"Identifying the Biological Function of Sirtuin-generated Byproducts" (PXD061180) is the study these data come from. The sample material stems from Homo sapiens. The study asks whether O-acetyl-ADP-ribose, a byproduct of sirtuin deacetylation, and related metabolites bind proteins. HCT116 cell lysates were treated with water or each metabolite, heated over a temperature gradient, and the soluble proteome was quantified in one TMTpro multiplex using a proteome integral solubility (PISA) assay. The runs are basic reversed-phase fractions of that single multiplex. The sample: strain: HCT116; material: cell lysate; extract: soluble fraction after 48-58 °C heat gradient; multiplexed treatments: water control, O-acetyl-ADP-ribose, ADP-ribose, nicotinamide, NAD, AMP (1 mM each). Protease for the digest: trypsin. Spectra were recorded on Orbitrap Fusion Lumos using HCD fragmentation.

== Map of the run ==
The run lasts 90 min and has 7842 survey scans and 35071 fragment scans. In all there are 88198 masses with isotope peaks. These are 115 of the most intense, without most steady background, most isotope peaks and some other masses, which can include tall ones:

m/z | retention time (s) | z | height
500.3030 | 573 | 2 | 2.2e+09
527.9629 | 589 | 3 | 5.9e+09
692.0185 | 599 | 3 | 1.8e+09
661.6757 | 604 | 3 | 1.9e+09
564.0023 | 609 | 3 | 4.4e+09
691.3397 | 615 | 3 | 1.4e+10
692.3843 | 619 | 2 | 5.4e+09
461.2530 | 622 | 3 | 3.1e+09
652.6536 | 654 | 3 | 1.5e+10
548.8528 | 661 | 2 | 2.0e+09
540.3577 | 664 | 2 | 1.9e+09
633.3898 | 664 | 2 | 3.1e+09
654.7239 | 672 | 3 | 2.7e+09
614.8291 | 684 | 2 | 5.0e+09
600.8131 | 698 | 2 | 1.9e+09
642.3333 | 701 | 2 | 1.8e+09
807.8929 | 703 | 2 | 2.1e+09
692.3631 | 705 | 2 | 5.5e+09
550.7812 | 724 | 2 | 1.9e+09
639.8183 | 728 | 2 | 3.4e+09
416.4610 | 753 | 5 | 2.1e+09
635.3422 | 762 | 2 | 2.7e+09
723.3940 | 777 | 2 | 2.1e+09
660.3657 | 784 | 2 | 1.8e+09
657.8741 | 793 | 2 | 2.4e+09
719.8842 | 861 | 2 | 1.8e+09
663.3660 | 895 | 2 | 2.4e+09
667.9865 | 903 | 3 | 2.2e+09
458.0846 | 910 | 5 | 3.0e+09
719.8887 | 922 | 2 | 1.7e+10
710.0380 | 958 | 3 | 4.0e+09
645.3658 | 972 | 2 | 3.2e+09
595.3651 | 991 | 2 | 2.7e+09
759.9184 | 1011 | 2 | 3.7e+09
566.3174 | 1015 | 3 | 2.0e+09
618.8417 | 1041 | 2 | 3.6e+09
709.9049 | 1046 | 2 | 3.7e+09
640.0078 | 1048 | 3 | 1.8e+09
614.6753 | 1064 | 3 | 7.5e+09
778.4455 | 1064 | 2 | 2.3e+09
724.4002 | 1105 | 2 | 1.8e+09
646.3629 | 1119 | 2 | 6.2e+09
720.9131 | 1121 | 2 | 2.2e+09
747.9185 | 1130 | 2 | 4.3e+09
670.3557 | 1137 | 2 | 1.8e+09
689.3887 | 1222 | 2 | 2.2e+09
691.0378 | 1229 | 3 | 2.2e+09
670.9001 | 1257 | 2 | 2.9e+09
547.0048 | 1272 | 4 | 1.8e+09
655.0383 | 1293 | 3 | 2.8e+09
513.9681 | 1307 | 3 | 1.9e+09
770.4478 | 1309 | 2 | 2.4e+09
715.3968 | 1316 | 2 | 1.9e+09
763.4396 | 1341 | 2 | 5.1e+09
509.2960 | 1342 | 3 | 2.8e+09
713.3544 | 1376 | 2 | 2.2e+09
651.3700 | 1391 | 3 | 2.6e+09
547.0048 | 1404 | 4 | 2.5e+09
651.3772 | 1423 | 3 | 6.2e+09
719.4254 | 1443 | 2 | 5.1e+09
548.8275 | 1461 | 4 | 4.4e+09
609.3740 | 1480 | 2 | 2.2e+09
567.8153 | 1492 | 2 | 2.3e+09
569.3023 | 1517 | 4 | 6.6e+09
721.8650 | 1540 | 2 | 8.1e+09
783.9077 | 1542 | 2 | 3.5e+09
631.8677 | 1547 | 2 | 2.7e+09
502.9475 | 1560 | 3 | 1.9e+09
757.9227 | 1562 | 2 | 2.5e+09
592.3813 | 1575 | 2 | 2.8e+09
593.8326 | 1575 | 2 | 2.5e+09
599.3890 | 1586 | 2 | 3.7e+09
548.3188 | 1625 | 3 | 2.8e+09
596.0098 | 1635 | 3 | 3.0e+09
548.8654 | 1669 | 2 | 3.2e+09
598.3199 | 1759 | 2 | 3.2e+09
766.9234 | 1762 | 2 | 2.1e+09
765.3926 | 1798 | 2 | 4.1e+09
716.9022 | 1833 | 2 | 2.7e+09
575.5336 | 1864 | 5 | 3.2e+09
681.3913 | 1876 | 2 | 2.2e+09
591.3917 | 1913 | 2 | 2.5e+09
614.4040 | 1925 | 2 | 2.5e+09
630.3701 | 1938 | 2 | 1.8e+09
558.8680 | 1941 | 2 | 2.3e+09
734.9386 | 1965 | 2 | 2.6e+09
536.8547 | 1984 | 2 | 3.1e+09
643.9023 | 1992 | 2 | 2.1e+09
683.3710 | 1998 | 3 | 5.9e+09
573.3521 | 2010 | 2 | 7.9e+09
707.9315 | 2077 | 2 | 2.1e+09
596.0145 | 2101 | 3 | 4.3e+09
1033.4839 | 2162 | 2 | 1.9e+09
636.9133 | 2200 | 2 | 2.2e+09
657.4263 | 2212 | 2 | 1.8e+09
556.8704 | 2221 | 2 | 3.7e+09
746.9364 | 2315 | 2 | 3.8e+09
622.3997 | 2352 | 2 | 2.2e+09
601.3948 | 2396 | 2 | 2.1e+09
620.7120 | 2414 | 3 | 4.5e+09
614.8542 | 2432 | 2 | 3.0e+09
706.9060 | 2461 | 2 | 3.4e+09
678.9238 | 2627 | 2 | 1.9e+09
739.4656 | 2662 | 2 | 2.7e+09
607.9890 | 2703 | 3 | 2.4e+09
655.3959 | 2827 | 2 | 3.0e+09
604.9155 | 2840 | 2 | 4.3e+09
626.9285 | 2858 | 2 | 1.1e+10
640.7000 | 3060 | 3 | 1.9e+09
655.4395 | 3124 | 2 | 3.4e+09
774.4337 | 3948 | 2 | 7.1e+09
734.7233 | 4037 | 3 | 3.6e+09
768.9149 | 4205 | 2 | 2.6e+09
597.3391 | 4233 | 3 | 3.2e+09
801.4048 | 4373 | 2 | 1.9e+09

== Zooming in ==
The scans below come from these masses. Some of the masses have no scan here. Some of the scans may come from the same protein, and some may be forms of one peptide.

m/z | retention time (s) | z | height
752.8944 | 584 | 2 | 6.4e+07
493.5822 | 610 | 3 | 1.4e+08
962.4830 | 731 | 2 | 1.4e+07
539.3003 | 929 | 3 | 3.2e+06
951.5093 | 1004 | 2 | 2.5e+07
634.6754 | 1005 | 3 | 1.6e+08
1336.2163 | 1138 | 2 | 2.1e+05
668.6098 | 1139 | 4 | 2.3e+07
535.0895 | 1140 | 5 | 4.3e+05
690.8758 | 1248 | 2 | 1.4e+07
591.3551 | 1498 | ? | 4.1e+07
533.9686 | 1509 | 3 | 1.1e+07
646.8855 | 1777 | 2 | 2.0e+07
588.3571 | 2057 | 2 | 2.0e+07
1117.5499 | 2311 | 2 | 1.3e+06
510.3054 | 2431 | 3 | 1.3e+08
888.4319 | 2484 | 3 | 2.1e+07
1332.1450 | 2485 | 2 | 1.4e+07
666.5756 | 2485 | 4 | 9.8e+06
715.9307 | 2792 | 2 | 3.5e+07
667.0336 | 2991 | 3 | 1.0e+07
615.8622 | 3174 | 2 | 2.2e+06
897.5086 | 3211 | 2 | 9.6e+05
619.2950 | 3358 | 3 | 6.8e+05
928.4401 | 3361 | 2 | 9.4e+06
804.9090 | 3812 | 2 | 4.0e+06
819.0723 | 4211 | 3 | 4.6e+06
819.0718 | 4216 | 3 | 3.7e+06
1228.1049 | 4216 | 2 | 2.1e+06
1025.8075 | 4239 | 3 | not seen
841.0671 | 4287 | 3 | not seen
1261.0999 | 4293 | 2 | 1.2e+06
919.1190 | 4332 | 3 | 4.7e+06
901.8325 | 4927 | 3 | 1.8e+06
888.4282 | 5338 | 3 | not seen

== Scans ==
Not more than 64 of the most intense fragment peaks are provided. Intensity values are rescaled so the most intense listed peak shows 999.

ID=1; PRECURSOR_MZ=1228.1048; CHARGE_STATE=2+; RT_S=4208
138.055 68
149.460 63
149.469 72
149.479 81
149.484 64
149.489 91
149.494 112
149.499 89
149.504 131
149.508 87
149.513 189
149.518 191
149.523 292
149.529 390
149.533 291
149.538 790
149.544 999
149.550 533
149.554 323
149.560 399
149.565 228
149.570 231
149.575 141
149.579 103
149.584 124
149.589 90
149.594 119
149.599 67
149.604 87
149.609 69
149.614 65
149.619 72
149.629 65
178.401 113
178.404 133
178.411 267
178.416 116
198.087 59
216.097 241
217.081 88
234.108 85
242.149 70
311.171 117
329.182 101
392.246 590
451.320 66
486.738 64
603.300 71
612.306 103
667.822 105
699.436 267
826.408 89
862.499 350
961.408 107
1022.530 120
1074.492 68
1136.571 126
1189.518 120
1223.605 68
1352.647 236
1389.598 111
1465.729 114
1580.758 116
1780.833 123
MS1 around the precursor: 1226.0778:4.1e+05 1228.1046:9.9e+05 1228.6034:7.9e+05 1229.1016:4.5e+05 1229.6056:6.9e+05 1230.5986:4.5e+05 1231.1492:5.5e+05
Assigned peaks:
| m/z | ion |
|---|---|
| 234.108 | y2 |
| 392.246 | b1 |
| 699.436 | b4 |
| 862.499 | b5 |
| 1022.530 | b6 |
| 1136.571 | b7 |
| 1223.605 | b8 |
| 1352.647 | b9 |
| 1465.729 | b10 |
| 1580.758 | b11 |
| 1780.833 | b13 |
| 216.097 | y2-H2O |
| 217.081 | y2-NH3 |
| 329.182 | y3-H2O |
First choice: (tmtpro)-SPPLYC(cam)NSEIDAEINTLQS - secure, 99%

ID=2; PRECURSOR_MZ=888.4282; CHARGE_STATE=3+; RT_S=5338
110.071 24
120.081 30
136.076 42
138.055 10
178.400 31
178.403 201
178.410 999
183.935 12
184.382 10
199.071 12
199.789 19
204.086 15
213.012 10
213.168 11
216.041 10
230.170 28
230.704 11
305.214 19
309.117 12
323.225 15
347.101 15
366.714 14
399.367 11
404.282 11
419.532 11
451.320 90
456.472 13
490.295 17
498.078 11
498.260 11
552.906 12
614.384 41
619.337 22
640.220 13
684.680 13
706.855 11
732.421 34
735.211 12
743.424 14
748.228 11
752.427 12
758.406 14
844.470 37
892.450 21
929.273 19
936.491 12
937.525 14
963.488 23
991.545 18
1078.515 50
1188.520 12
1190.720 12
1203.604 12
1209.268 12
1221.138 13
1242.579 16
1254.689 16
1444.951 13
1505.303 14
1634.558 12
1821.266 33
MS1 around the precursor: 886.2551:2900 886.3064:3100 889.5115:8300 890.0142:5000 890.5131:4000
Assigned peaks:
| m/z | ion |
|---|---|
| 451.320 | y1 |
| 614.384 | y2 |
| 743.424 | y3 |
| 844.470 | y4 |
| 991.545 | y5 |
| 490.295 | b2 |
| 619.337 | b3 |
| 732.421 | b4 |
| 892.450 | b5 |
| 963.488 | b6 |
| 1078.515 | b7 |
| 120.081 | immonium F |
| 136.076 | immonium Y |
| 305.214 | tag ion |
First choice: (tmtpro)-GQELC(cam)ADYSENTFTEYK(tmtpro) - secure, 99%

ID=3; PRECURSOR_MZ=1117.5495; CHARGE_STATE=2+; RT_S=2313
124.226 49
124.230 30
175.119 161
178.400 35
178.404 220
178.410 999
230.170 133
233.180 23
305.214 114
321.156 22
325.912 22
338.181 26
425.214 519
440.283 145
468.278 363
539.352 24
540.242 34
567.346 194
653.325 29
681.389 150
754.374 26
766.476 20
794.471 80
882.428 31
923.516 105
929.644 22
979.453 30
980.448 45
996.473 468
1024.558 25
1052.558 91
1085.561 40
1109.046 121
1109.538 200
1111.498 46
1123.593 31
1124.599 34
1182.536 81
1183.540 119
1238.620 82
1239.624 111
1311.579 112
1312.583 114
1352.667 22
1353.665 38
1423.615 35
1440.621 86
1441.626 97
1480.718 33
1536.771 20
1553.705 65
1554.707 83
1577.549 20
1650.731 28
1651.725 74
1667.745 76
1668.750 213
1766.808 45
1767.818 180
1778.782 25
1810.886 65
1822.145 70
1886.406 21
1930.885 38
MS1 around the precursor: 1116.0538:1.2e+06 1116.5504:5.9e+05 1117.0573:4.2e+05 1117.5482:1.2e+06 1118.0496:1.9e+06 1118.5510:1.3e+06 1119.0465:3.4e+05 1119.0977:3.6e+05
Assigned peaks:
| m/z | ion |
|---|---|
| 175.119 | y1 |
| 338.181 | y2 |
| 425.214 | y3 |
| 540.242 | y4 |
| 653.325 | y5 |
| 754.374 | y6 |
| 882.428 | y7 |
| 996.473 | y8 |
| 1111.498 | y9 |
| 1182.536 | y10 |
| 1311.579 | y11 |
| 1440.621 | y12 |
| 1553.705 | y13 |
| 1667.745 | y14 |
| 1766.808 | y15 |
| 468.278 | b1 |
| 567.346 | b2 |
| 681.389 | b3 |
| 794.471 | b4 |
| 923.516 | b5 |
| 1052.558 | b6 |
| 1123.593 | b7 |
| 1238.620 | b8 |
| 1352.667 | b9 |
| 1480.718 | b10 |
| 321.156 | y2-NH3 |
| 979.453 | y8-NH3 |
| 1650.731 | y14-NH3 |
| 440.283 | a1 |
| 539.352 | a2 |
| 766.476 | a4 |
| 1024.558 | a6 |
| 305.214 | tag ion |
| 1124.599 | b7 iso1 |
| 1239.624 | b8 iso1 |
| 1312.583 | y11 iso1 |
| 1441.626 | y12 iso1 |
| 1554.707 | y13 iso1 |
First choice: (tmtpro)-YVNLEEADNQTLDSYR - secure, 99%

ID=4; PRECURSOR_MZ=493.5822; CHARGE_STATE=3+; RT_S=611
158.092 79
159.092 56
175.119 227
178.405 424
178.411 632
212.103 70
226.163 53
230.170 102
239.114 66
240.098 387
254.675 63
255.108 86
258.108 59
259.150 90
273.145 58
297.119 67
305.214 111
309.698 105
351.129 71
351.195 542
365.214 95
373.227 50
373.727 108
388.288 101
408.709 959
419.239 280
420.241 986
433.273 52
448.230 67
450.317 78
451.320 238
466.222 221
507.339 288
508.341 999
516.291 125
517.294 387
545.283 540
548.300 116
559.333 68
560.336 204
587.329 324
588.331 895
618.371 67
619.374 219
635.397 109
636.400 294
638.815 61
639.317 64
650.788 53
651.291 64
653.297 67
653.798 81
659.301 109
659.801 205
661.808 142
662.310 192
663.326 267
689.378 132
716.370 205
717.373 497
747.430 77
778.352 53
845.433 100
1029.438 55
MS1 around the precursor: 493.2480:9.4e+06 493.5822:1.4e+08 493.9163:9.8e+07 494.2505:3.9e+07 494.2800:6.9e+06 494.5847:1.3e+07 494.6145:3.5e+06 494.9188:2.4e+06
Assigned peaks:
| m/z | ion |
|---|---|
| 175.119 | y1 |
| 448.230 | y3 |
| 545.283 | y4 |
| 273.145 | y4²⁺ |
| 351.195 | y5²⁺ |
| 408.709 | y6²⁺ |
| 466.222 | y7²⁺ |
| 433.273 | b2 |
| 548.300 | b3 |
| 663.326 | b4 |
| 778.352 | b5 |
| 158.092 | y1-NH3 |
| 1029.438 | y8-NH3 |
| 159.092 | immonium W |
| 305.214 | tag ion |
First choice: (tmtpro)-GADDDRPSWR - secure, 99%
Likely co-fragmented peptide: (tmtpro)-DPAEQQGK(tmtpro) (3+), giving y1 451.320, y2 508.341, b2 517.294, b3 588.331, y3 636.400, b4 717.373, b5 845.433

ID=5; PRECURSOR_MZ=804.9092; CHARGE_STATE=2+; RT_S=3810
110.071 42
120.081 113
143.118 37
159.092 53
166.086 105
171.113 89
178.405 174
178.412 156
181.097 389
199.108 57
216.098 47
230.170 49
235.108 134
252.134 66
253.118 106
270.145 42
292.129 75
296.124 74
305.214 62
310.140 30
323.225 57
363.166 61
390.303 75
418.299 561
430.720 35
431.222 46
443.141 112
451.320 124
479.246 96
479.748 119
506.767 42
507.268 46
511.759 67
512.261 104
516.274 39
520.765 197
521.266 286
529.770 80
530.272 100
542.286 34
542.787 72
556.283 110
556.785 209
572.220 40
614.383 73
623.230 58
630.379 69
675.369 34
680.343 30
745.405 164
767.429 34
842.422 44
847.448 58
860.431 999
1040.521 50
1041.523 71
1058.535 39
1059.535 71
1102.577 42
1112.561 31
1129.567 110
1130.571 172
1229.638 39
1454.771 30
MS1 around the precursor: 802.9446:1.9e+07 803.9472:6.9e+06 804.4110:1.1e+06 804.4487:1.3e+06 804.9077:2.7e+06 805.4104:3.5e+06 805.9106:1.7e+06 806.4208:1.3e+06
Assigned peaks:
| m/z | ion |
|---|---|
| 166.086 | y1 |
| 253.118 | y2 |
| 310.140 | y3 |
| 418.299 | b1 |
| 630.379 | b3 |
| 745.405 | b4 |
| 860.431 | b5 |
| 1058.535 | b7 |
| 1129.567 | b8 |
| 235.108 | y2-H2O |
| 292.129 | y3-H2O |
| 363.166 | y4-H2O |
| 842.422 | b5-H2O |
| 1040.521 | b7-H2O |
| 390.303 | a1 |
| 143.118 | internal AV-CO |
| 171.113 | internal AV |
| 181.097 | internal PT-H2O |
| 199.108 | internal PT |
| 216.098 | internal AGS |
| 252.134 | internal PTA-H2O |
| 270.145 | internal PTA |
| 443.141 | internal PDDD |
| 120.081 | immonium F |
| 305.214 | tag ion |
First choice: (tmtpro)-LPDDDPTAVAGSF - secure, 99%

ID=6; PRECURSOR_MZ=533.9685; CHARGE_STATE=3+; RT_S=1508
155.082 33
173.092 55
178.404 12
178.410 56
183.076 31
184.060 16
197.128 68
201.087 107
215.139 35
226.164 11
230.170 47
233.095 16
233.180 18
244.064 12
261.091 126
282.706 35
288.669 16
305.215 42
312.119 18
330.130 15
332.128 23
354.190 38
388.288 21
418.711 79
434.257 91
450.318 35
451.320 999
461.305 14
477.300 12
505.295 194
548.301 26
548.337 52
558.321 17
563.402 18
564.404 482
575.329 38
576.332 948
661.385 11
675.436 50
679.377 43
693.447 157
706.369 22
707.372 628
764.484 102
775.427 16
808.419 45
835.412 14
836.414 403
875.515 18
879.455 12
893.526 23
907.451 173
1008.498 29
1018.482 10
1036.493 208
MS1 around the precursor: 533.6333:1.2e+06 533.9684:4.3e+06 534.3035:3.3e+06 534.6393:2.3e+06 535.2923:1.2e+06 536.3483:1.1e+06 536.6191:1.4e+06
Assigned peaks:
| m/z | ion |
|---|---|
| 451.320 | y1 |
| 226.164 | y1²⁺ |
| 564.404 | y2 |
| 282.706 | y2²⁺ |
| 693.447 | y3 |
| 764.484 | y4 |
| 893.526 | y5 |
| 548.301 | y7²⁺ |
| 434.257 | b1 |
| 505.295 | b2 |
| 576.332 | b3 |
| 707.372 | b4 |
| 836.414 | b5 |
| 907.451 | b6 |
| 1036.493 | b7 |
| 675.436 | y3-H2O |
| 875.515 | y5-H2O |
| 558.321 | b3-H2O |
| 1018.482 | b7-H2O |
| 477.300 | a2 |
| 548.337 | a3 |
| 679.377 | a4 |
| 808.419 | a5 |
| 879.455 | a6 |
| 1008.498 | a7 |
| 173.092 | internal EA-CO |
| 183.076 | internal EA-H2O |
| 201.087 | internal EA |
| 233.095 | internal ME-CO |
| 261.091 | internal ME |
| 312.119 | internal EAE-H2O |
| 330.130 | internal EAE |
| 332.128 | internal AME |
| 305.215 | tag ion |
First choice: (tmtpro)-EAAMEAEIK(tmtpro) - secure, 99%

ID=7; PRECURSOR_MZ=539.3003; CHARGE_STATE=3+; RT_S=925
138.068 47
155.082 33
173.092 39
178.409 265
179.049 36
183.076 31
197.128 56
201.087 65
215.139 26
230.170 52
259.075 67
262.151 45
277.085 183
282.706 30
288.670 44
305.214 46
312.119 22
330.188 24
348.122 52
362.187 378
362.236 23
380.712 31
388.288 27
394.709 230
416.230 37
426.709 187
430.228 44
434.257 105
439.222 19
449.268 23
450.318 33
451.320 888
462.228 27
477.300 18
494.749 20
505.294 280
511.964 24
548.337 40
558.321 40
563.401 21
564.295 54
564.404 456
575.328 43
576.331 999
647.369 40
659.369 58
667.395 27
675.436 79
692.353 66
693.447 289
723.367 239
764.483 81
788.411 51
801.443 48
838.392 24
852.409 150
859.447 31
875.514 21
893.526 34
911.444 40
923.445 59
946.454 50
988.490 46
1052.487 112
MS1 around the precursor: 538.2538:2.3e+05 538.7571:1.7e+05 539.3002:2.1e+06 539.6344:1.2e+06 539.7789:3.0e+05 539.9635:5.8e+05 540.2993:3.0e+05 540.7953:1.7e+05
Compared with scan 6, this peptide measures about 16.00 Da heavier. Recurring here: scan 6's b2, b3, y1, y2, y2²⁺, y3, y4 and y5. Shifted by that mass: scan 6's b4 to 723.367, b5 to 852.409, b6 to 923.445, b7 to 1052.487.
Assigned peaks:
| m/z | ion |
|---|---|
| 451.320 | y1 |
| 564.404 | y2 |
| 282.706 | y2²⁺ |
| 693.447 | y3 |
| 764.483 | y4 |
| 893.526 | y5 |
| 434.257 | b1 |
| 505.294 | b2 |
| 576.331 | b3 |
| 723.367 | b4 |
| 852.409 | b5 |
| 923.445 | b6 |
| 1052.487 | b7 |
| 675.436 | y3-H2O |
| 875.514 | y5-H2O |
| 558.321 | b3-H2O |
| 659.369 | b4-CH4SO |
| 788.411 | b5-CH4SO |
| 859.447 | b6-CH4SO |
| 988.490 | b7-CH4SO |
| 477.300 | a2 |
| 548.337 | a3 |
| 173.092 | internal EA-CO |
| 183.076 | internal EA-H2O |
| 201.087 | internal EA |
| 259.075 | internal M(ox)E-H2O |
| 277.085 | internal M(ox)E |
| 348.122 | internal AM(ox)E |
| 305.214 | tag ion |
First choice: (tmtpro)-EAAM(ox)EAEIK(tmtpro) - secure, 99%

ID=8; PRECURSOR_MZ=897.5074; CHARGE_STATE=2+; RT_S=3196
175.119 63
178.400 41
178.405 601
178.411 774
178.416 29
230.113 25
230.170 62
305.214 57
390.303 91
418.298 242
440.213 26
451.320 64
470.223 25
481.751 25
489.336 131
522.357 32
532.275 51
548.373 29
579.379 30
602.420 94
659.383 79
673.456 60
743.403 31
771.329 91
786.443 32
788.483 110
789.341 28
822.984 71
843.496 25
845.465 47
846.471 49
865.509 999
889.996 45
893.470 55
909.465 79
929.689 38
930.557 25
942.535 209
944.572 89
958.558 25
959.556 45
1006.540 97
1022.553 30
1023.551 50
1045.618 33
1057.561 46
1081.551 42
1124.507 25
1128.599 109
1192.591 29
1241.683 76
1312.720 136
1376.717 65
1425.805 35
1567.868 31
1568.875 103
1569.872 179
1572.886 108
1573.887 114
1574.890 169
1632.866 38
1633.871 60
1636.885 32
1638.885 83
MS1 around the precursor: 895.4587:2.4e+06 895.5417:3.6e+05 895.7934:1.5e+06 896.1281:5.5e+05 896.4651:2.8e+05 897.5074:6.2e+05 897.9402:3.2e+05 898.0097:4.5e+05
Assigned peaks:
| m/z | ion |
|---|---|
| 175.119 | y1 |
| 1006.540 | y9 |
| 1192.591 | y11 |
| 1376.717 | y13 |
| 418.298 | b1 |
| 489.336 | b2 |
| 602.420 | b3 |
| 673.456 | b4 |
| 788.483 | b5 |
| 944.572 | b7 |
| 1045.618 | b8 |
| 786.443 | y7-CH4SO |
| 942.535 | y9-CH4SO |
| 1057.561 | y10-CH4SO |
| 1128.599 | y11-CH4SO |
| 1241.683 | y12-CH4SO |
| 1312.720 | y13-CH4SO |
| 390.303 | a1 |
| 865.509 | p-CH4SO²⁺ |
| 305.214 | tag ion |
First choice: (tmtpro)-LALADGVTM(ox)QVTVR - secure, 99%

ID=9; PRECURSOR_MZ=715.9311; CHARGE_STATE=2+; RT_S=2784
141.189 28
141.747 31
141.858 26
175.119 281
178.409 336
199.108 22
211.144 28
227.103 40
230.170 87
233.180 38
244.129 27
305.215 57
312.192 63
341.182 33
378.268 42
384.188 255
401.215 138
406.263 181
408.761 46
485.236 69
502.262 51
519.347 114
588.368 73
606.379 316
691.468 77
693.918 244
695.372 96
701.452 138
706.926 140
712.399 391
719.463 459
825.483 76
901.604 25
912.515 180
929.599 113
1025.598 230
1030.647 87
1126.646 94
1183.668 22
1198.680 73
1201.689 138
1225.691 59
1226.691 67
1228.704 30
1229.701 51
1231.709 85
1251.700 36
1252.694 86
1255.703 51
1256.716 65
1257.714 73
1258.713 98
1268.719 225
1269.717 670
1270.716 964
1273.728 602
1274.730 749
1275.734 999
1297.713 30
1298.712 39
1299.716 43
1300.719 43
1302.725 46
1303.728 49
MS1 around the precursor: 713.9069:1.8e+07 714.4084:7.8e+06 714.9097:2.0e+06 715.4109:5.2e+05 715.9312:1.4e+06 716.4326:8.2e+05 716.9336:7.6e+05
Assigned peaks:
| m/z | ion |
|---|---|
| 175.119 | y1 |
| 401.215 | y3 |
| 502.262 | y4 |
| 712.399 | y6 |
| 825.483 | y7 |
| 912.515 | y8 |
| 1025.598 | y9 |
| 406.263 | b1 |
| 519.347 | b2 |
| 606.379 | b3 |
| 719.463 | b4 |
| 929.599 | b6 |
| 1030.647 | b7 |
| 384.188 | y3-NH3 |
| 485.236 | y4-NH3 |
| 695.372 | y6-NH3 |
| 588.368 | b3-H2O |
| 701.452 | b4-H2O |
| 378.268 | a1 |
| 691.468 | a4 |
| 901.604 | a6 |
| 706.926 | p-H2O²⁺ |
| 312.192 | internal PIT |
| 305.215 | tag ion |
First choice: (tmtpro)-TLSIPITPER - secure, 99%

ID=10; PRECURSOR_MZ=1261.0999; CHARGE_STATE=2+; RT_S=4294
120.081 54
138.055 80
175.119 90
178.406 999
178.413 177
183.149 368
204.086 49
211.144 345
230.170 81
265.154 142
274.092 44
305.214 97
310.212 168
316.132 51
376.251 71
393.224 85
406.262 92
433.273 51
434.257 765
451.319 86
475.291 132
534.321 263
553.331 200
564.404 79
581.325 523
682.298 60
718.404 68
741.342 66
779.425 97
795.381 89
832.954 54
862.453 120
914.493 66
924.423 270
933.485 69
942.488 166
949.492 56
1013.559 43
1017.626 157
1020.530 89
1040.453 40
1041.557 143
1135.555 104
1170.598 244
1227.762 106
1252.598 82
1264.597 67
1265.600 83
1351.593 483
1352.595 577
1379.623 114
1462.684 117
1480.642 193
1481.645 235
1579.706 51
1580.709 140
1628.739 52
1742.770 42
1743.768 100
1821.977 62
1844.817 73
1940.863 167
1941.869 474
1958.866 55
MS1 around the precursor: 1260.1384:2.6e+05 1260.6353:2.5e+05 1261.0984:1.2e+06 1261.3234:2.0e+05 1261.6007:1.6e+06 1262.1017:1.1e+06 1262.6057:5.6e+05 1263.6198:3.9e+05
Assigned peaks:
| m/z | ion |
|---|---|
| 175.119 | y1 |
| 393.224 | y3 |
| 682.298 | y5 |
| 795.381 | y6 |
| 924.423 | y7 |
| 1351.593 | y11 |
| 1480.642 | y12 |
| 1579.706 | y13 |
| 1742.770 | y14 |
| 1940.863 | y16 |
| 434.257 | b1 |
| 581.325 | b2 |
| 779.425 | b4 |
| 942.488 | b5 |
| 1041.557 | b6 |
| 1170.598 | b7 |
| 406.262 | a1 |
| 553.331 | a2 |
| 914.493 | a5 |
| 1013.559 | a6 |
| 120.081 | immonium F |
| 305.214 | tag ion |
| 1352.595 | y11 iso1 |
| 1481.645 | y12 iso1 |
First choice: (tmtpro)-EFPTYVEPTNDEIC(cam)EAFR - secure, 99%

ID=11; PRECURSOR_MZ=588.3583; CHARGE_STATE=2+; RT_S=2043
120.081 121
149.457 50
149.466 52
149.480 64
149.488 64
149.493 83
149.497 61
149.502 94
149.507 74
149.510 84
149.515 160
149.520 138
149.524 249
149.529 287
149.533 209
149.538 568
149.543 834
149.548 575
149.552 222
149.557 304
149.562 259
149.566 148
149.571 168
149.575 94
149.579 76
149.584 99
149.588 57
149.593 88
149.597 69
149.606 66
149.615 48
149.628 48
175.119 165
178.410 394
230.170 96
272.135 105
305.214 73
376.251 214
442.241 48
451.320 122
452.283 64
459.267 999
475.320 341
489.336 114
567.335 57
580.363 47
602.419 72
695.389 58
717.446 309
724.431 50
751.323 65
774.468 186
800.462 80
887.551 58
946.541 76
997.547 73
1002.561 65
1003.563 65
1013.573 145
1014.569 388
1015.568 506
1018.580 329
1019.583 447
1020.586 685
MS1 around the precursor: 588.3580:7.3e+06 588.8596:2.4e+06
Assigned peaks:
| m/z | ion |
|---|---|
| 175.119 | y1 |
| 459.267 | y4 |
| 800.462 | y7 |
| 376.251 | b1 |
| 489.336 | b2 |
| 602.419 | b3 |
| 717.446 | b4 |
| 774.468 | b5 |
| 887.551 | b6 |
| 272.135 | y2-NH3 |
| 442.241 | y4-NH3 |
| 305.214 | tag ion |
First choice: (tmtpro)-ALLDGLNR - secure, 99%

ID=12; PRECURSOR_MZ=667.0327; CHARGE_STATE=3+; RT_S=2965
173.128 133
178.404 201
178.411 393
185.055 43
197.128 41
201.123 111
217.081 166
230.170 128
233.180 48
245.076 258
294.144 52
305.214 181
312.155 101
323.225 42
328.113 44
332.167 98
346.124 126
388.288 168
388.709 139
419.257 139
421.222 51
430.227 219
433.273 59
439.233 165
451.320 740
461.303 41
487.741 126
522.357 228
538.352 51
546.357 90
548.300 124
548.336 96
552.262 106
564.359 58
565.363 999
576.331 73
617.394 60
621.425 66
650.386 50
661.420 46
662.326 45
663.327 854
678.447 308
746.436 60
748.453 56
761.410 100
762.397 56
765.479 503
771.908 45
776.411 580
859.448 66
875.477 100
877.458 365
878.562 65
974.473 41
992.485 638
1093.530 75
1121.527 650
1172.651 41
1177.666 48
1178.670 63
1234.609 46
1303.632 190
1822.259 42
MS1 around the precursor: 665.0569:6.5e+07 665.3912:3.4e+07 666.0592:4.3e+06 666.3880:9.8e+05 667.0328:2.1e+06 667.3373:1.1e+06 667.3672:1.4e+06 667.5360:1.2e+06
Assigned peaks:
| m/z | ion |
|---|---|
| 451.320 | y1 |
| 565.363 | y2 |
| 678.447 | y3 |
| 765.479 | y4 |
| 878.562 | y5 |
| 419.257 | b1 |
| 548.300 | b2 |
| 663.327 | b3 |
| 776.411 | b4 |
| 877.458 | b5 |
| 992.485 | b6 |
| 1121.527 | b7 |
| 1234.609 | b8 |
| 548.336 | y2-NH3 |
| 661.420 | y3-NH3 |
| 748.453 | y4-NH3 |
| 859.448 | b5-H2O |
| 974.473 | b6-H2O |
| 1303.632 | b9-H2O |
| 1093.530 | a7 |
| 173.128 | internal LS-CO |
| 201.123 | internal LS |
| 217.081 | internal TD |
| 245.076 | internal ED |
| 328.113 | internal TDE-H2O |
| 346.124 | internal TDE |
| 305.214 | tag ion |
First choice: (tmtpro)-NEDLTDELSLNK(tmtpro) - secure, 99%

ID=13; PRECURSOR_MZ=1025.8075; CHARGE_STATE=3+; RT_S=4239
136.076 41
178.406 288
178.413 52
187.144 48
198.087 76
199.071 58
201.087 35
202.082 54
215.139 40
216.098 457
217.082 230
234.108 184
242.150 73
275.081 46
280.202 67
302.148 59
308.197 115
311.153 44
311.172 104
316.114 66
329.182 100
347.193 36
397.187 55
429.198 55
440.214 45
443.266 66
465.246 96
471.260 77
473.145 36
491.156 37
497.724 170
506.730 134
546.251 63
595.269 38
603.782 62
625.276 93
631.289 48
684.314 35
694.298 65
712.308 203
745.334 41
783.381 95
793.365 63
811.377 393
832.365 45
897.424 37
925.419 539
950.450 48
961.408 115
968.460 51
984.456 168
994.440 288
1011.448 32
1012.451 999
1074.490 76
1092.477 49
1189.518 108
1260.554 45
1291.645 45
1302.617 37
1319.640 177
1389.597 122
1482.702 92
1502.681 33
Against scan 1, the neutral mass is about 620.21 Da heavier. Shared peaks include that scan's y2. Moved by the same mass: scan 1's b1 to 1012.451 (b6 here), b4 to 1319.640 (b9 here), b5 to 1482.702 (b10 here).
Assigned peaks:
| m/z | ion |
|---|---|
| 234.108 | y2 |
| 347.193 | y3 |
| 465.246 | b1 |
| 625.276 | b2 |
| 712.308 | b3 |
| 811.377 | b4 |
| 925.419 | b5 |
| 1012.451 | b6 |
| 1319.640 | b9 |
| 1482.702 | b10 |
| 216.098 | y2-H2O |
| 217.082 | y2-NH3 |
| 329.182 | y3-H2O |
| 694.298 | b3-H2O |
| 793.365 | b4-H2O |
| 994.440 | b6-H2O |
| 1092.477 | b7-NH3 |
| 1302.617 | b9-NH3 |
| 684.314 | a3 |
| 783.381 | a4 |
| 897.424 | a5 |
| 984.456 | a6 |
| 1291.645 | a9 |
| 187.144 | internal TL-CO |
| 201.087 | internal AE |
| 202.082 | internal NS |
| 215.139 | internal TL |
| 242.150 | internal LQ |
| 275.081 | internal C(cam)N |
| 308.197 | internal PPL |
| 316.114 | internal DAE |
| 429.198 | internal EIDA |
| 471.260 | internal PPLY |
| 491.156 | internal C(cam)NSE |
| 631.289 | internal PPLYC(cam) |
| 745.334 | internal PPLYC(cam)N |
| 136.076 | immonium Y |
First choice: (tmtpro)-C(cam)C(cam)SVNSPPLYC(cam)NSEIDAEINTLQS - probable, 85%; anything else - outside chance, 15%

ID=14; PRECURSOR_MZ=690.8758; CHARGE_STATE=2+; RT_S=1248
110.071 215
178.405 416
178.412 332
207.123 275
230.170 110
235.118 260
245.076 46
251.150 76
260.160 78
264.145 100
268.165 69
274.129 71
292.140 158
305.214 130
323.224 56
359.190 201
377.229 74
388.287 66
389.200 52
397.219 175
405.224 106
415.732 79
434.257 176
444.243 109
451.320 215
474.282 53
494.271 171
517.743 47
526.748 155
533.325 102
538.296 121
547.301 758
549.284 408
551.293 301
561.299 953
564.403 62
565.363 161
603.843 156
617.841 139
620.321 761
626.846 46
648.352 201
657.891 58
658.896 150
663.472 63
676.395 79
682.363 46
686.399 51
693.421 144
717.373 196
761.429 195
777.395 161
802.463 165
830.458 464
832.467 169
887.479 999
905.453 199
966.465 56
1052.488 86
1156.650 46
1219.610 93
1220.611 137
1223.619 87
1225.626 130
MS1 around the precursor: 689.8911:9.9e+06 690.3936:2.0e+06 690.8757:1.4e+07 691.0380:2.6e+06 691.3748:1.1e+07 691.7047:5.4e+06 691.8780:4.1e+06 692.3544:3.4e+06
Assigned peaks:
| m/z | ion |
|---|---|
| 260.160 | y2 |
| 397.219 | y3 |
| 494.271 | y4 |
| 551.293 | y5 |
| 761.429 | y7 |
| 832.467 | y8 |
| 434.257 | b1 |
| 549.284 | b2 |
| 620.321 | b3 |
| 717.373 | b4 |
| 830.458 | b5 |
| 887.479 | b6 |
| 561.299 | b8²⁺ |
| 617.841 | b9²⁺ |
| 802.463 | a5 |
| 682.363 | p-NH3²⁺ |
| 207.123 | internal PH-CO |
| 235.118 | internal PH |
| 251.150 | internal HL |
| 268.165 | internal PIG |
| 292.140 | internal GPH |
| 405.224 | internal IGPH |
| 110.071 | immonium H |
| 305.214 | tag ion |
First choice: (tmtpro)-EDAPIGPHLQ - secure, 99%

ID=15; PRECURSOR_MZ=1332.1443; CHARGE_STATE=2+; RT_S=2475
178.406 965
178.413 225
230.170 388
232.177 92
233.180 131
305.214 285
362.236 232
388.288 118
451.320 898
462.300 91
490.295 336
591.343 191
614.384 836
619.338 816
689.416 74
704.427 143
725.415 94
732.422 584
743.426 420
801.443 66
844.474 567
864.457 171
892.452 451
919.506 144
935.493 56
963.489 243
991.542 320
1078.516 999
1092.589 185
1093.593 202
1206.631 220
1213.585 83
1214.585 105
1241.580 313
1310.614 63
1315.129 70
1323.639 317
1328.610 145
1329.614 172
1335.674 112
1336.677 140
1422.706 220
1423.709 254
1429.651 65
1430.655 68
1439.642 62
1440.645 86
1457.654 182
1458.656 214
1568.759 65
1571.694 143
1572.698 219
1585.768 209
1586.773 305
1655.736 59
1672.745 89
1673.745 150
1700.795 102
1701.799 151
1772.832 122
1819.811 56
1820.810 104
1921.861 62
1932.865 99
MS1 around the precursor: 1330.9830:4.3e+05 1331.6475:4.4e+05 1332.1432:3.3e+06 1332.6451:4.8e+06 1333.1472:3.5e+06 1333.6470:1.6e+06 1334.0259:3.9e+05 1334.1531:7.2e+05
Same neutral mass as scan 2, in a different charge state, but 48 min earlier. Recurring here: scan 2's b5, b6, b7, y1, y2, y3, y4 and y5.
Assigned peaks:
| m/z | ion |
|---|---|
| 451.320 | y1 |
| 614.384 | y2 |
| 743.426 | y3 |
| 844.474 | y4 |
| 991.542 | y5 |
| 1092.589 | y6 |
| 1206.631 | y7 |
| 1335.674 | y8 |
| 1422.706 | y9 |
| 1585.768 | y10 |
| 1700.795 | y11 |
| 362.236 | b1 |
| 490.295 | b2 |
| 619.338 | b3 |
| 732.422 | b4 |
| 892.452 | b5 |
| 963.489 | b6 |
| 1078.516 | b7 |
| 1241.580 | b8 |
| 1328.610 | b9 |
| 1457.654 | b10 |
| 1571.694 | b11 |
| 1672.745 | b12 |
| 1819.811 | b13 |
| 725.415 | y3-H2O |
| 1439.642 | b10-H2O |
| 462.300 | a2 |
| 591.343 | a3 |
| 704.427 | a4 |
| 864.457 | a5 |
| 935.493 | a6 |
| 1213.585 | a8 |
| 1429.651 | a10 |
| 1323.639 | p-NH3²⁺ |
| 305.214 | tag ion |
| 1093.593 | y6 iso1 |
| 1214.585 | a8 iso1 |
| 1329.614 | b9 iso1 |
| 1336.677 | y8 iso1 |
| 1423.709 | y9 iso1 |
| 1430.655 | a10 iso1 |
| 1440.645 | b10-H2O iso1 |
| 1458.656 | b10 iso1 |
| 1572.698 | b11 iso1 |
| 1586.773 | y10 iso1 |
| 1673.745 | b12 iso1 |
| 1701.799 | y11 iso1 |
| 1820.810 | b13 iso1 |
First choice: (tmtpro)-GQELC(cam)ADYSENTFTEYK(tmtpro) - secure, 99%

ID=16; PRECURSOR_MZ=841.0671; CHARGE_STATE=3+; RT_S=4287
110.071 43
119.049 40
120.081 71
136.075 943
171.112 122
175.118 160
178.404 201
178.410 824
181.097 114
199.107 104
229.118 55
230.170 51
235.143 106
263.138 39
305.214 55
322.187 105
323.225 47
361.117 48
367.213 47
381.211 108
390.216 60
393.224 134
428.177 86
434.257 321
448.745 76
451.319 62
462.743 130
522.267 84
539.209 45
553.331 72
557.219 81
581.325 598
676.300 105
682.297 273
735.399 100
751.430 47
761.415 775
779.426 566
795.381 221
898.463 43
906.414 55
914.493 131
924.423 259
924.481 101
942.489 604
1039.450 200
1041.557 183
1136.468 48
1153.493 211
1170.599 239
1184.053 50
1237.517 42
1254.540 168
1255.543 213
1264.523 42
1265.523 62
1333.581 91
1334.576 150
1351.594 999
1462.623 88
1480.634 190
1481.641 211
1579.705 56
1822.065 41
The same neutral mass as scan 10, in a different charge state and at about the same time. Recurring here: that scan's y1, y3, y5, y6, y7, y11, y12 and y13.
Assigned peaks:
| m/z | ion |
|---|---|
| 175.118 | y1 |
| 322.187 | y2 |
| 393.224 | y3 |
| 522.267 | y4 |
| 682.297 | y5 |
| 795.381 | y6 |
| 924.423 | y7 |
| 1039.450 | y8 |
| 1153.493 | y9 |
| 1254.540 | y10 |
| 1351.594 | y11 |
| 676.300 | y11²⁺ |
| 1480.634 | y12 |
| 1579.705 | y13 |
| 434.257 | b1 |
| 581.325 | b2 |
| 779.426 | b4 |
| 942.489 | b5 |
| 1041.557 | b6 |
| 1170.599 | b7 |
| 906.414 | y7-H2O |
| 1136.468 | y9-NH3 |
| 1237.517 | y10-NH3 |
| 1333.581 | y11-H2O |
| 1334.576 | y11-NH3 |
| 1462.623 | y12-H2O |
| 761.415 | b4-H2O |
| 924.481 | b5-H2O |
| 553.331 | a2 |
| 751.430 | a4 |
| 914.493 | a5 |
| 171.112 | internal PT-CO |
| 181.097 | internal PT-H2O |
| 199.107 | internal PT |
| 229.118 | internal VE |
| 235.143 | internal YV-CO |
| 263.138 | internal YV |
| 361.117 | internal C(cam)EA |
| 428.177 | internal PTND |
| 557.219 | internal PTNDE |
| 120.081 | immonium F |
| 136.075 | immonium Y |
| 305.214 | tag ion |
| 1255.543 | y10 iso1 |
| 1481.641 | y12 iso1 |
First choice: (tmtpro)-EFPTYVEPTNDEIC(cam)EAFR - secure, 99%

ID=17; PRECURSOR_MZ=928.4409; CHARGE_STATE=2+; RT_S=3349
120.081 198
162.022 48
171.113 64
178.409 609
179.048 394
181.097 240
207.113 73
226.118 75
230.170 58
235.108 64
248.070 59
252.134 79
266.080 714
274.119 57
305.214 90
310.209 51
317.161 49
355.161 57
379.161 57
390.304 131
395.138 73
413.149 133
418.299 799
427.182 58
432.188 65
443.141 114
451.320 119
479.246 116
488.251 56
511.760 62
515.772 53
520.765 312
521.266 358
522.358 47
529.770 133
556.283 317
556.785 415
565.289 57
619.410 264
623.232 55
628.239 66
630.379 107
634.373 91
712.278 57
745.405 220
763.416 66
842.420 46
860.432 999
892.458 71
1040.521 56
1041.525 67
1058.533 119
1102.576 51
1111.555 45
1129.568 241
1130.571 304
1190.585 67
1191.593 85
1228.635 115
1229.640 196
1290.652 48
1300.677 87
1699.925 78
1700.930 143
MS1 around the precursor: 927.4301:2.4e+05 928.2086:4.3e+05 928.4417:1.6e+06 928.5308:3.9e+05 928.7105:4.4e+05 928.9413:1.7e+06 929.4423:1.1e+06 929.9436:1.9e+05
Against scan 5, the neutral mass is about 247.06 Da heavier. Recurring here: that scan's b1, b3, b4, b5, b7 and b8. Shifted by that mass: that scan's y1 to 413.149 (y3 here).
Assigned peaks:
| m/z | ion |
|---|---|
| 179.048 | y1 |
| 266.080 | y2 |
| 413.149 | y3 |
| 628.239 | y6 |
| 418.299 | b1 |
| 630.379 | b3 |
| 745.405 | b4 |
| 860.432 | b5 |
| 1058.533 | b7 |
| 1129.568 | b8 |
| 1228.635 | b9 |
| 248.070 | y2-H2O |
| 395.138 | y3-H2O |
| 842.420 | b5-H2O |
| 1040.521 | b7-H2O |
| 1111.555 | b8-H2O |
| 390.304 | a1 |
| 171.113 | internal AV |
| 207.113 | internal SF-CO |
| 235.108 | internal SF |
| 379.161 | internal GSFS |
| 443.141 | internal PDDD |
| 120.081 | immonium F |
| 305.214 | tag ion |
| 1041.525 | b7-H2O iso1 |
| 1130.571 | b8 iso1 |
First choice: (tmtpro)-LPDDDPTAVAGSFSC(cam) - secure, 99%

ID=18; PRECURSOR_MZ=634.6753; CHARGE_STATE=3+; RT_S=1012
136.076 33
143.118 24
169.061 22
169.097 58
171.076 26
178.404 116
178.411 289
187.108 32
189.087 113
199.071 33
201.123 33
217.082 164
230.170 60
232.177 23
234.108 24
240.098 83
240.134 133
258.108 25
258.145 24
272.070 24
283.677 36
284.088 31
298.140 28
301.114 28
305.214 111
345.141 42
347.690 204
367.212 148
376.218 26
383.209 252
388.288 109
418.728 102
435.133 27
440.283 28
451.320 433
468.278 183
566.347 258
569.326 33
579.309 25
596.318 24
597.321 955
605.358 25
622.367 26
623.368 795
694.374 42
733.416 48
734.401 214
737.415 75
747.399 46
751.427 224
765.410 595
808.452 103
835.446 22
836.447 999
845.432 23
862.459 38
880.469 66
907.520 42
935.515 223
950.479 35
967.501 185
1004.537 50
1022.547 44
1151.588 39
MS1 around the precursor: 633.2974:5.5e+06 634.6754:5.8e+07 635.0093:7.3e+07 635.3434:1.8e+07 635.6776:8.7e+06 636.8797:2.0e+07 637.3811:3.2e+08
Assigned peaks:
| m/z | ion |
|---|---|
| 451.320 | y1 |
| 566.347 | y2 |
| 283.677 | y2²⁺ |
| 623.368 | y3 |
| 751.427 | y4 |
| 376.218 | y4²⁺ |
| 880.469 | y5 |
| 967.501 | y6 |
| 468.278 | b1 |
| 597.321 | b2 |
| 694.374 | b3 |
| 765.410 | b4 |
| 836.447 | b5 |
| 935.515 | b6 |
| 1022.547 | b7 |
| 1151.588 | b8 |
| 605.358 | y3-H2O |
| 733.416 | y4-H2O |
| 734.401 | y4-NH3 |
| 367.212 | y4-H2O²⁺ |
| 862.459 | y5-H2O |
| 950.479 | y6-NH3 |
| 596.318 | y9-NH3²⁺ |
| 579.309 | b2-H2O |
| 747.399 | b4-H2O |
| 1004.537 | b7-H2O |
| 440.283 | a1 |
| 569.326 | a2 |
| 737.415 | a4 |
| 808.452 | a5 |
| 907.520 | a6 |
| 169.097 | internal PA |
| 187.108 | internal VS |
| 189.087 | internal SE-CO |
| 199.071 | internal SE-H2O |
| 217.082 | internal SE |
| 240.098 | internal EQ-H2O |
| 240.134 | internal PAA |
| 258.108 | internal EQ |
| 258.145 | internal AVS |
| 298.140 | internal EPA |
| 301.114 | internal QGD |
| 345.141 | internal SEQ |
| 136.076 | immonium Y |
| 305.214 | tag ion |
First choice: (tmtpro)-YEPAAVSEQGDK(tmtpro) - secure, 99%

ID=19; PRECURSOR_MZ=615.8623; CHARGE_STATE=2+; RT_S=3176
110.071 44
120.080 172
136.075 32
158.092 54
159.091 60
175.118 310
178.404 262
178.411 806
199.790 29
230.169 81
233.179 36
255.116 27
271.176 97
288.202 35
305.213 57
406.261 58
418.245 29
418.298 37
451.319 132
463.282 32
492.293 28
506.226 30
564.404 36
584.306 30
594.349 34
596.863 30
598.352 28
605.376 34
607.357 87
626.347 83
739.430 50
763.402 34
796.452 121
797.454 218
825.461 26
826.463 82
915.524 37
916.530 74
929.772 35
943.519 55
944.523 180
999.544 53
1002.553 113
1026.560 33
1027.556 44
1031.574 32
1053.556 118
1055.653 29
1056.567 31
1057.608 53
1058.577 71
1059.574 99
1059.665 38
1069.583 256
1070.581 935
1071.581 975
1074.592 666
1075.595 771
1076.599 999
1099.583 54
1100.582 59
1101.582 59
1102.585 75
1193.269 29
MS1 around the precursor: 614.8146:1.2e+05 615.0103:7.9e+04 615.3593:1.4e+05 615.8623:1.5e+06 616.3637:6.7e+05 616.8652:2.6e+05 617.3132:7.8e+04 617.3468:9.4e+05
Assigned peaks:
| m/z | ion |
|---|---|
| 175.118 | y1 |
| 288.202 | y2 |
| 492.293 | y4 |
| 605.376 | y5 |
| 825.461 | y7 |
| 406.261 | b1 |
| 463.282 | b2 |
| 626.347 | b3 |
| 739.430 | b4 |
| 796.452 | b5 |
| 943.519 | b6 |
| 158.092 | y1-NH3 |
| 271.176 | y2-NH3 |
| 418.245 | y3-NH3 |
| 598.352 | a3 |
| 915.524 | a6 |
| 120.080 | immonium F |
| 136.075 | immonium Y |
| 305.213 | tag ion |
First choice: (tmtpro)-TGYLGFLR - probable, 90%

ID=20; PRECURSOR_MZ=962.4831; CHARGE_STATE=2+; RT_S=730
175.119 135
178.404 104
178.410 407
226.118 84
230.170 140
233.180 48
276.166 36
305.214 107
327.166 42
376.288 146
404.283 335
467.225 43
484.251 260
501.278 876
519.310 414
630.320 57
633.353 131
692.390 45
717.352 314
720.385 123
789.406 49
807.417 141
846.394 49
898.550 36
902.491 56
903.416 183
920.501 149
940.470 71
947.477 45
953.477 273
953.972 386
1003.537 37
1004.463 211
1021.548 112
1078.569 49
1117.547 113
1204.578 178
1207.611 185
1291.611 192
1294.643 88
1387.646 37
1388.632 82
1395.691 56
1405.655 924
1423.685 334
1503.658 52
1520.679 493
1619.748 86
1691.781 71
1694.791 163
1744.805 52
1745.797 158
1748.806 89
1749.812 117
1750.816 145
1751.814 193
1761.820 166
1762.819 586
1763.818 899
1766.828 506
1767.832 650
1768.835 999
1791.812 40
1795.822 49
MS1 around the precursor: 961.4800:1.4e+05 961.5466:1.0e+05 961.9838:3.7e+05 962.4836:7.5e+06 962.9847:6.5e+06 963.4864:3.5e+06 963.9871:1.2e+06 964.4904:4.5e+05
Assigned peaks:
| m/z | ion |
|---|---|
| 175.119 | y1 |
| 276.166 | y2 |
| 501.278 | y4 |
| 630.320 | y5 |
| 717.352 | y6 |
| 846.394 | y7 |
| 903.416 | y8 |
| 1004.463 | y9 |
| 1117.547 | y10 |
| 1204.578 | y11 |
| 1291.611 | y12 |
| 1405.655 | y13 |
| 1520.679 | y14 |
| 404.283 | b1 |
| 519.310 | b2 |
| 633.353 | b3 |
| 720.385 | b4 |
| 807.417 | b5 |
| 920.501 | b6 |
| 1021.548 | b7 |
| 1078.569 | b8 |
| 1207.611 | b9 |
| 1294.643 | b10 |
| 1423.685 | b11 |
| 484.251 | y4-NH3 |
| 1387.646 | y13-H2O |
| 1388.632 | y13-NH3 |
| 1503.658 | y14-NH3 |
| 789.406 | b5-H2O |
| 902.491 | b6-H2O |
| 1003.537 | b7-H2O |
| 376.288 | a1 |
| 692.390 | a4 |
| 1395.691 | a11 |
| 953.477 | p-H2O²⁺ |
| 953.972 | p-NH3²⁺ |
| 226.118 | internal PQ |
| 327.166 | internal PQT |
| 305.214 | tag ion |
First choice: (tmtpro)-VDNSSLTGESEPQTR - secure, 99%

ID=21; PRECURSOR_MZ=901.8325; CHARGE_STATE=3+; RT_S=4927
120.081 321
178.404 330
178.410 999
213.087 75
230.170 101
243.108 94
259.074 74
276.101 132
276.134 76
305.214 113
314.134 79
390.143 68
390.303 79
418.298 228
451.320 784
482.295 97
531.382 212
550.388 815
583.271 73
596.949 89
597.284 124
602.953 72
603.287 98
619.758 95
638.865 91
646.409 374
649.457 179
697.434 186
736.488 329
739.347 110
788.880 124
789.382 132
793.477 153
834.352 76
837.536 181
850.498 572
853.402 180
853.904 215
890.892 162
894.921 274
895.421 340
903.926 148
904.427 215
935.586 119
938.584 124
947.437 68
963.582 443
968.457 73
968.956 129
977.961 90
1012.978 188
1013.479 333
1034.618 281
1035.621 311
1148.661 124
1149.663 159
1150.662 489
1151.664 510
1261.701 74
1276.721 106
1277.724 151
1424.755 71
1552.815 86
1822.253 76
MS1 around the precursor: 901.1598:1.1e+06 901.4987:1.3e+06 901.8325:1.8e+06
Assigned peaks:
| m/z | ion |
|---|---|
| 451.320 | y1 |
| 550.388 | y2 |
| 649.457 | y3 |
| 736.488 | y4 |
| 837.536 | y5 |
| 938.584 | y6 |
| 1150.662 | y8 |
| 418.298 | b1 |
| 531.382 | b2 |
| 646.409 | b3 |
| 793.477 | b4 |
| 850.498 | b5 |
| 963.582 | b6 |
| 1034.618 | b7 |
| 1148.661 | b8 |
| 1276.721 | b9 |
| 1261.701 | y9-NH3 |
| 390.303 | a1 |
| 935.586 | a6 |
| 213.087 | internal PD |
| 243.108 | internal NQ |
| 276.101 | internal QM(ox) |
| 314.134 | internal PDT |
| 390.143 | internal NQM(ox) |
| 120.081 | immonium F |
| 305.214 | tag ion |
| 1035.621 | b7 iso1 |
| 1149.663 | b8 iso1 |
| 1151.664 | y8 iso1 |
| 1277.724 | b9 iso1 |
First choice: (tmtpro)-LIDFGIANQM(ox)QPDTTSVVK(tmtpro) selected as M+2 - secure, 99%

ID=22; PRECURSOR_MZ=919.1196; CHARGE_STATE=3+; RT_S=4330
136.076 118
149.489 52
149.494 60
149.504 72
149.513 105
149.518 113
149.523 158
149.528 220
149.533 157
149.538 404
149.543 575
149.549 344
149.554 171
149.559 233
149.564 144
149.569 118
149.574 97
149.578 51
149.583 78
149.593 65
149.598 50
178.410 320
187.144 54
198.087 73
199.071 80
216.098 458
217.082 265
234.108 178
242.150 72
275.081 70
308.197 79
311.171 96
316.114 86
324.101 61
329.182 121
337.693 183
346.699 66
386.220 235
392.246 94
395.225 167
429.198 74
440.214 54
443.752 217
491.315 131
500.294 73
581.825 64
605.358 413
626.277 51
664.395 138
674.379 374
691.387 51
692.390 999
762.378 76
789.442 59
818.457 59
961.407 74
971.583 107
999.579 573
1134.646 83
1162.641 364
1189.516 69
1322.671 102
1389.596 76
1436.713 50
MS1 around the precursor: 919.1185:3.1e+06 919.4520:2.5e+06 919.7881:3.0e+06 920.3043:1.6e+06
Compared with scan 1, the neutral mass is about 300.14 Da heavier. Shared peaks include that scan's b1 and y2. Shifted by that mass: scan 1's b4 to 999.579 (b7 here), b5 to 1162.641 (b8 here), b6 to 1322.671 (b9 here), b7 to 1436.713 (b10 here).
Assigned peaks:
| m/z | ion |
|---|---|
| 234.108 | y2 |
| 392.246 | b1 |
| 491.315 | b2 |
| 605.358 | b3 |
| 692.390 | b4 |
| 789.442 | b5 |
| 999.579 | b7 |
| 1162.641 | b8 |
| 1322.671 | b9 |
| 1436.713 | b10 |
| 216.098 | y2-H2O |
| 217.082 | y2-NH3 |
| 329.182 | y3-H2O |
| 674.379 | b4-H2O |
| 664.395 | a4 |
| 971.583 | a7 |
| 1134.646 | a8 |
| 242.150 | internal LQ |
| 275.081 | internal C(cam)N |
| 308.197 | internal PPL |
| 316.114 | internal DAE |
| 324.101 | internal YC(cam) |
| 395.225 | internal SPPL |
| 429.198 | internal EIDA |
| 136.076 | immonium Y |
First choice: (tmtpro)-SVNSPPLYC(cam)NSEIDAEINTLQS - probable, 90%

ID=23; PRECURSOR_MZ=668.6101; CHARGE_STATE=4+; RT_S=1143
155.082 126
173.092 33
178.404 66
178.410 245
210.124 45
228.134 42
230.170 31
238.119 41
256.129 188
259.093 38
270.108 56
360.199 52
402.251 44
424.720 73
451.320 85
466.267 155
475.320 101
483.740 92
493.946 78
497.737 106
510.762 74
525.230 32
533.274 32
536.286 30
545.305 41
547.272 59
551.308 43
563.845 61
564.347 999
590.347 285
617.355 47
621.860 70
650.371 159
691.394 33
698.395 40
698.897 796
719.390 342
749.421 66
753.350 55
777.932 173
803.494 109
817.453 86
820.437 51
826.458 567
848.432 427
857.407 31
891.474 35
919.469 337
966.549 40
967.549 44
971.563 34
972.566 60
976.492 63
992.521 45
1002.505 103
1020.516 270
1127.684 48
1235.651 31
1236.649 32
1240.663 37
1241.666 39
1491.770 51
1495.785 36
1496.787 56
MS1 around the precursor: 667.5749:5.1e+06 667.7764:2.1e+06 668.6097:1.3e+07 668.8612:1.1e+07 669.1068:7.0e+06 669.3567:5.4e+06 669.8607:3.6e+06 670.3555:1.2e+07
Assigned peaks:
| m/z | ion |
|---|---|
| 451.320 | y1 |
| 803.494 | y5 |
| 402.251 | y5²⁺ |
| 1127.684 | y8 |
| 564.347 | y8²⁺ |
| 621.860 | y9²⁺ |
| 650.371 | y10²⁺ |
| 698.897 | y11²⁺ |
| 466.267 | y11³⁺ |
| 749.421 | y12²⁺ |
| 777.932 | y13²⁺ |
| 826.458 | y14²⁺ |
| 551.308 | y14³⁺ |
| 475.320 | b2 |
| 590.347 | b3 |
| 719.390 | b4 |
| 848.432 | b5 |
| 919.469 | b6 |
| 1020.516 | b7 |
| 817.453 | y14-H2O²⁺ |
| 1002.505 | b7-H2O |
| 691.394 | a4 |
| 820.437 | a5 |
| 891.474 | a6 |
| 992.521 | a7 |
| 155.082 | internal PG |
| 173.092 | internal AT |
| 238.119 | internal TPG-H2O |
| 256.129 | internal TPG |
| 259.093 | internal EE |
| 270.108 | internal PGD |
| 525.230 | internal PGTPGD |
First choice: (tmtpro)-GLDEEATPGTPGDPARPPASK(tmtpro) - secure, 99%

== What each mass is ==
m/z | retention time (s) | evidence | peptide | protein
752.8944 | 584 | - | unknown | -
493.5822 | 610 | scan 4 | (tmtpro)-GADDDRPSWR | EIF3A
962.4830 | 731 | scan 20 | (tmtpro)-VDNSSLTGESEPQTR | ATP1A1 (or a close relative)
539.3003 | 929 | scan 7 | (tmtpro)-EAAM(ox)EAEIK(tmtpro) | TCERG1
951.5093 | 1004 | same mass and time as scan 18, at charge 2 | (tmtpro)-YEPAAVSEQGDK(tmtpro) | ATP1A1
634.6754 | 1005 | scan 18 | (tmtpro)-YEPAAVSEQGDK(tmtpro) | ATP1A1
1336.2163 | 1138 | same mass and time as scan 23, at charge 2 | (tmtpro)-GLDEEATPGTPGDPARPPASK(tmtpro) | CTU1
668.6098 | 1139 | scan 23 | (tmtpro)-GLDEEATPGTPGDPARPPASK(tmtpro) | CTU1
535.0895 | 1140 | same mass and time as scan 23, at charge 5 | (tmtpro)-GLDEEATPGTPGDPARPPASK(tmtpro) | CTU1
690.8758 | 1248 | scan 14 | (tmtpro)-EDAPIGPHLQ | EIF3A
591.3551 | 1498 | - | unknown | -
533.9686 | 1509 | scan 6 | (tmtpro)-EAAMEAEIK(tmtpro) | TCERG1
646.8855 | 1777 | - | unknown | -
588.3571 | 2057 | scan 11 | (tmtpro)-ALLDGLNR | CTU1
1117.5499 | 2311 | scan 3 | (tmtpro)-YVNLEEADNQTLDSYR | TTK
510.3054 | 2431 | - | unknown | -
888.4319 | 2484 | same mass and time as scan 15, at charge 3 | (tmtpro)-GQELC(cam)ADYSENTFTEYK(tmtpro) | GC of Bos taurus, a contaminant
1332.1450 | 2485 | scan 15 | (tmtpro)-GQELC(cam)ADYSENTFTEYK(tmtpro) | GC of Bos taurus, a contaminant
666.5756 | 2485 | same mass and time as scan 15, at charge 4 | (tmtpro)-GQELC(cam)ADYSENTFTEYK(tmtpro) | GC of Bos taurus, a contaminant
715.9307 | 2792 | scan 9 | (tmtpro)-TLSIPITPER | EIF3A
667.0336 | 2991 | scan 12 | (tmtpro)-NEDLTDELSLNK(tmtpro) | TTK
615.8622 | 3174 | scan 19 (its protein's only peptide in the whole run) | (tmtpro)-TGYLGFLR | DIP2A (or a close relative) (rests on one peptide)
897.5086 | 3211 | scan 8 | (tmtpro)-LALADGVTM(ox)QVTVR | COPG2
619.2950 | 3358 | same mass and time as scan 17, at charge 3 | (tmtpro)-LPDDDPTAVAGSFSC(cam) | COPG2
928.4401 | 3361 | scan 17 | (tmtpro)-LPDDDPTAVAGSFSC(cam) | COPG2
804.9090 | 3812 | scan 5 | (tmtpro)-LPDDDPTAVAGSF | COPG2
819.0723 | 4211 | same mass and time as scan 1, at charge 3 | (tmtpro)-SPPLYC(cam)NSEIDAEINTLQS | GC of Bos taurus, a contaminant
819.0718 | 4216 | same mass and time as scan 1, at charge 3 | (tmtpro)-SPPLYC(cam)NSEIDAEINTLQS | GC of Bos taurus, a contaminant
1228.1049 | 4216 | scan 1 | (tmtpro)-SPPLYC(cam)NSEIDAEINTLQS | GC of Bos taurus, a contaminant
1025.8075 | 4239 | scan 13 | (tmtpro)-C(cam)C(cam)SVNSPPLYC(cam)NSEIDAEINTLQS | GC of Bos taurus, a contaminant
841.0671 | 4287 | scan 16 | (tmtpro)-EFPTYVEPTNDEIC(cam)EAFR | GC of Bos taurus, a contaminant
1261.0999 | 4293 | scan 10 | (tmtpro)-EFPTYVEPTNDEIC(cam)EAFR | GC of Bos taurus, a contaminant
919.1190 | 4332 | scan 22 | (tmtpro)-SVNSPPLYC(cam)NSEIDAEINTLQS | GC of Bos taurus, a contaminant
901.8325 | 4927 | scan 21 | (tmtpro)-LIDFGIANQM(ox)QPDTTSVVK(tmtpro) selected as M+2 | TTK
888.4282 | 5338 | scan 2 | (tmtpro)-GQELC(cam)ADYSENTFTEYK(tmtpro) | GC of Bos taurus, a contaminant

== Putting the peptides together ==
- Scans 1, 2, 10, 13, 15, 16 and 22: 5 peptides of Vitamin D-binding protein (GC, Q3MHN5, Bos taurus), a common contaminant. These scans cover residues 132-149, 402-418 and 451-474 of its 474 residues.
- Scans 3, 12 and 21: 3 peptides of Dual specificity protein kinase TTK (TTK, P33981). These scans cover residues 29-40, 554-569 and 662-680 of its 857 residues.
- Scans 4, 9 and 14: 3 peptides of Eukaryotic translation initiation factor 3 subunit A (EIF3A, Q14152). These scans cover residues 326-335, 503-512 and 981-990 of its 1382 residues.
- Scans 5, 8 and 17: 3 peptides of Coatomer subunit gamma-2 (COPG2, Q9UBF2). These scans cover residues 709-723 and 843-856 of its 871 residues.
- Scans 11 and 23: 2 peptides of Cytoplasmic tRNA 2-thiolation protein 1 (CTU1, Q7Z7A3). These scans cover residues 303-310 and 323-343 of its 348 residues.
- Scans 18 and 20: 2 peptides of Sodium/potassium-transporting ATPase subunit alpha-1 (ATP1A1, P05023). These scans cover residues 10-21 and 213-227 of its 1023 residues. 1 of the peptides could also come from a close relative.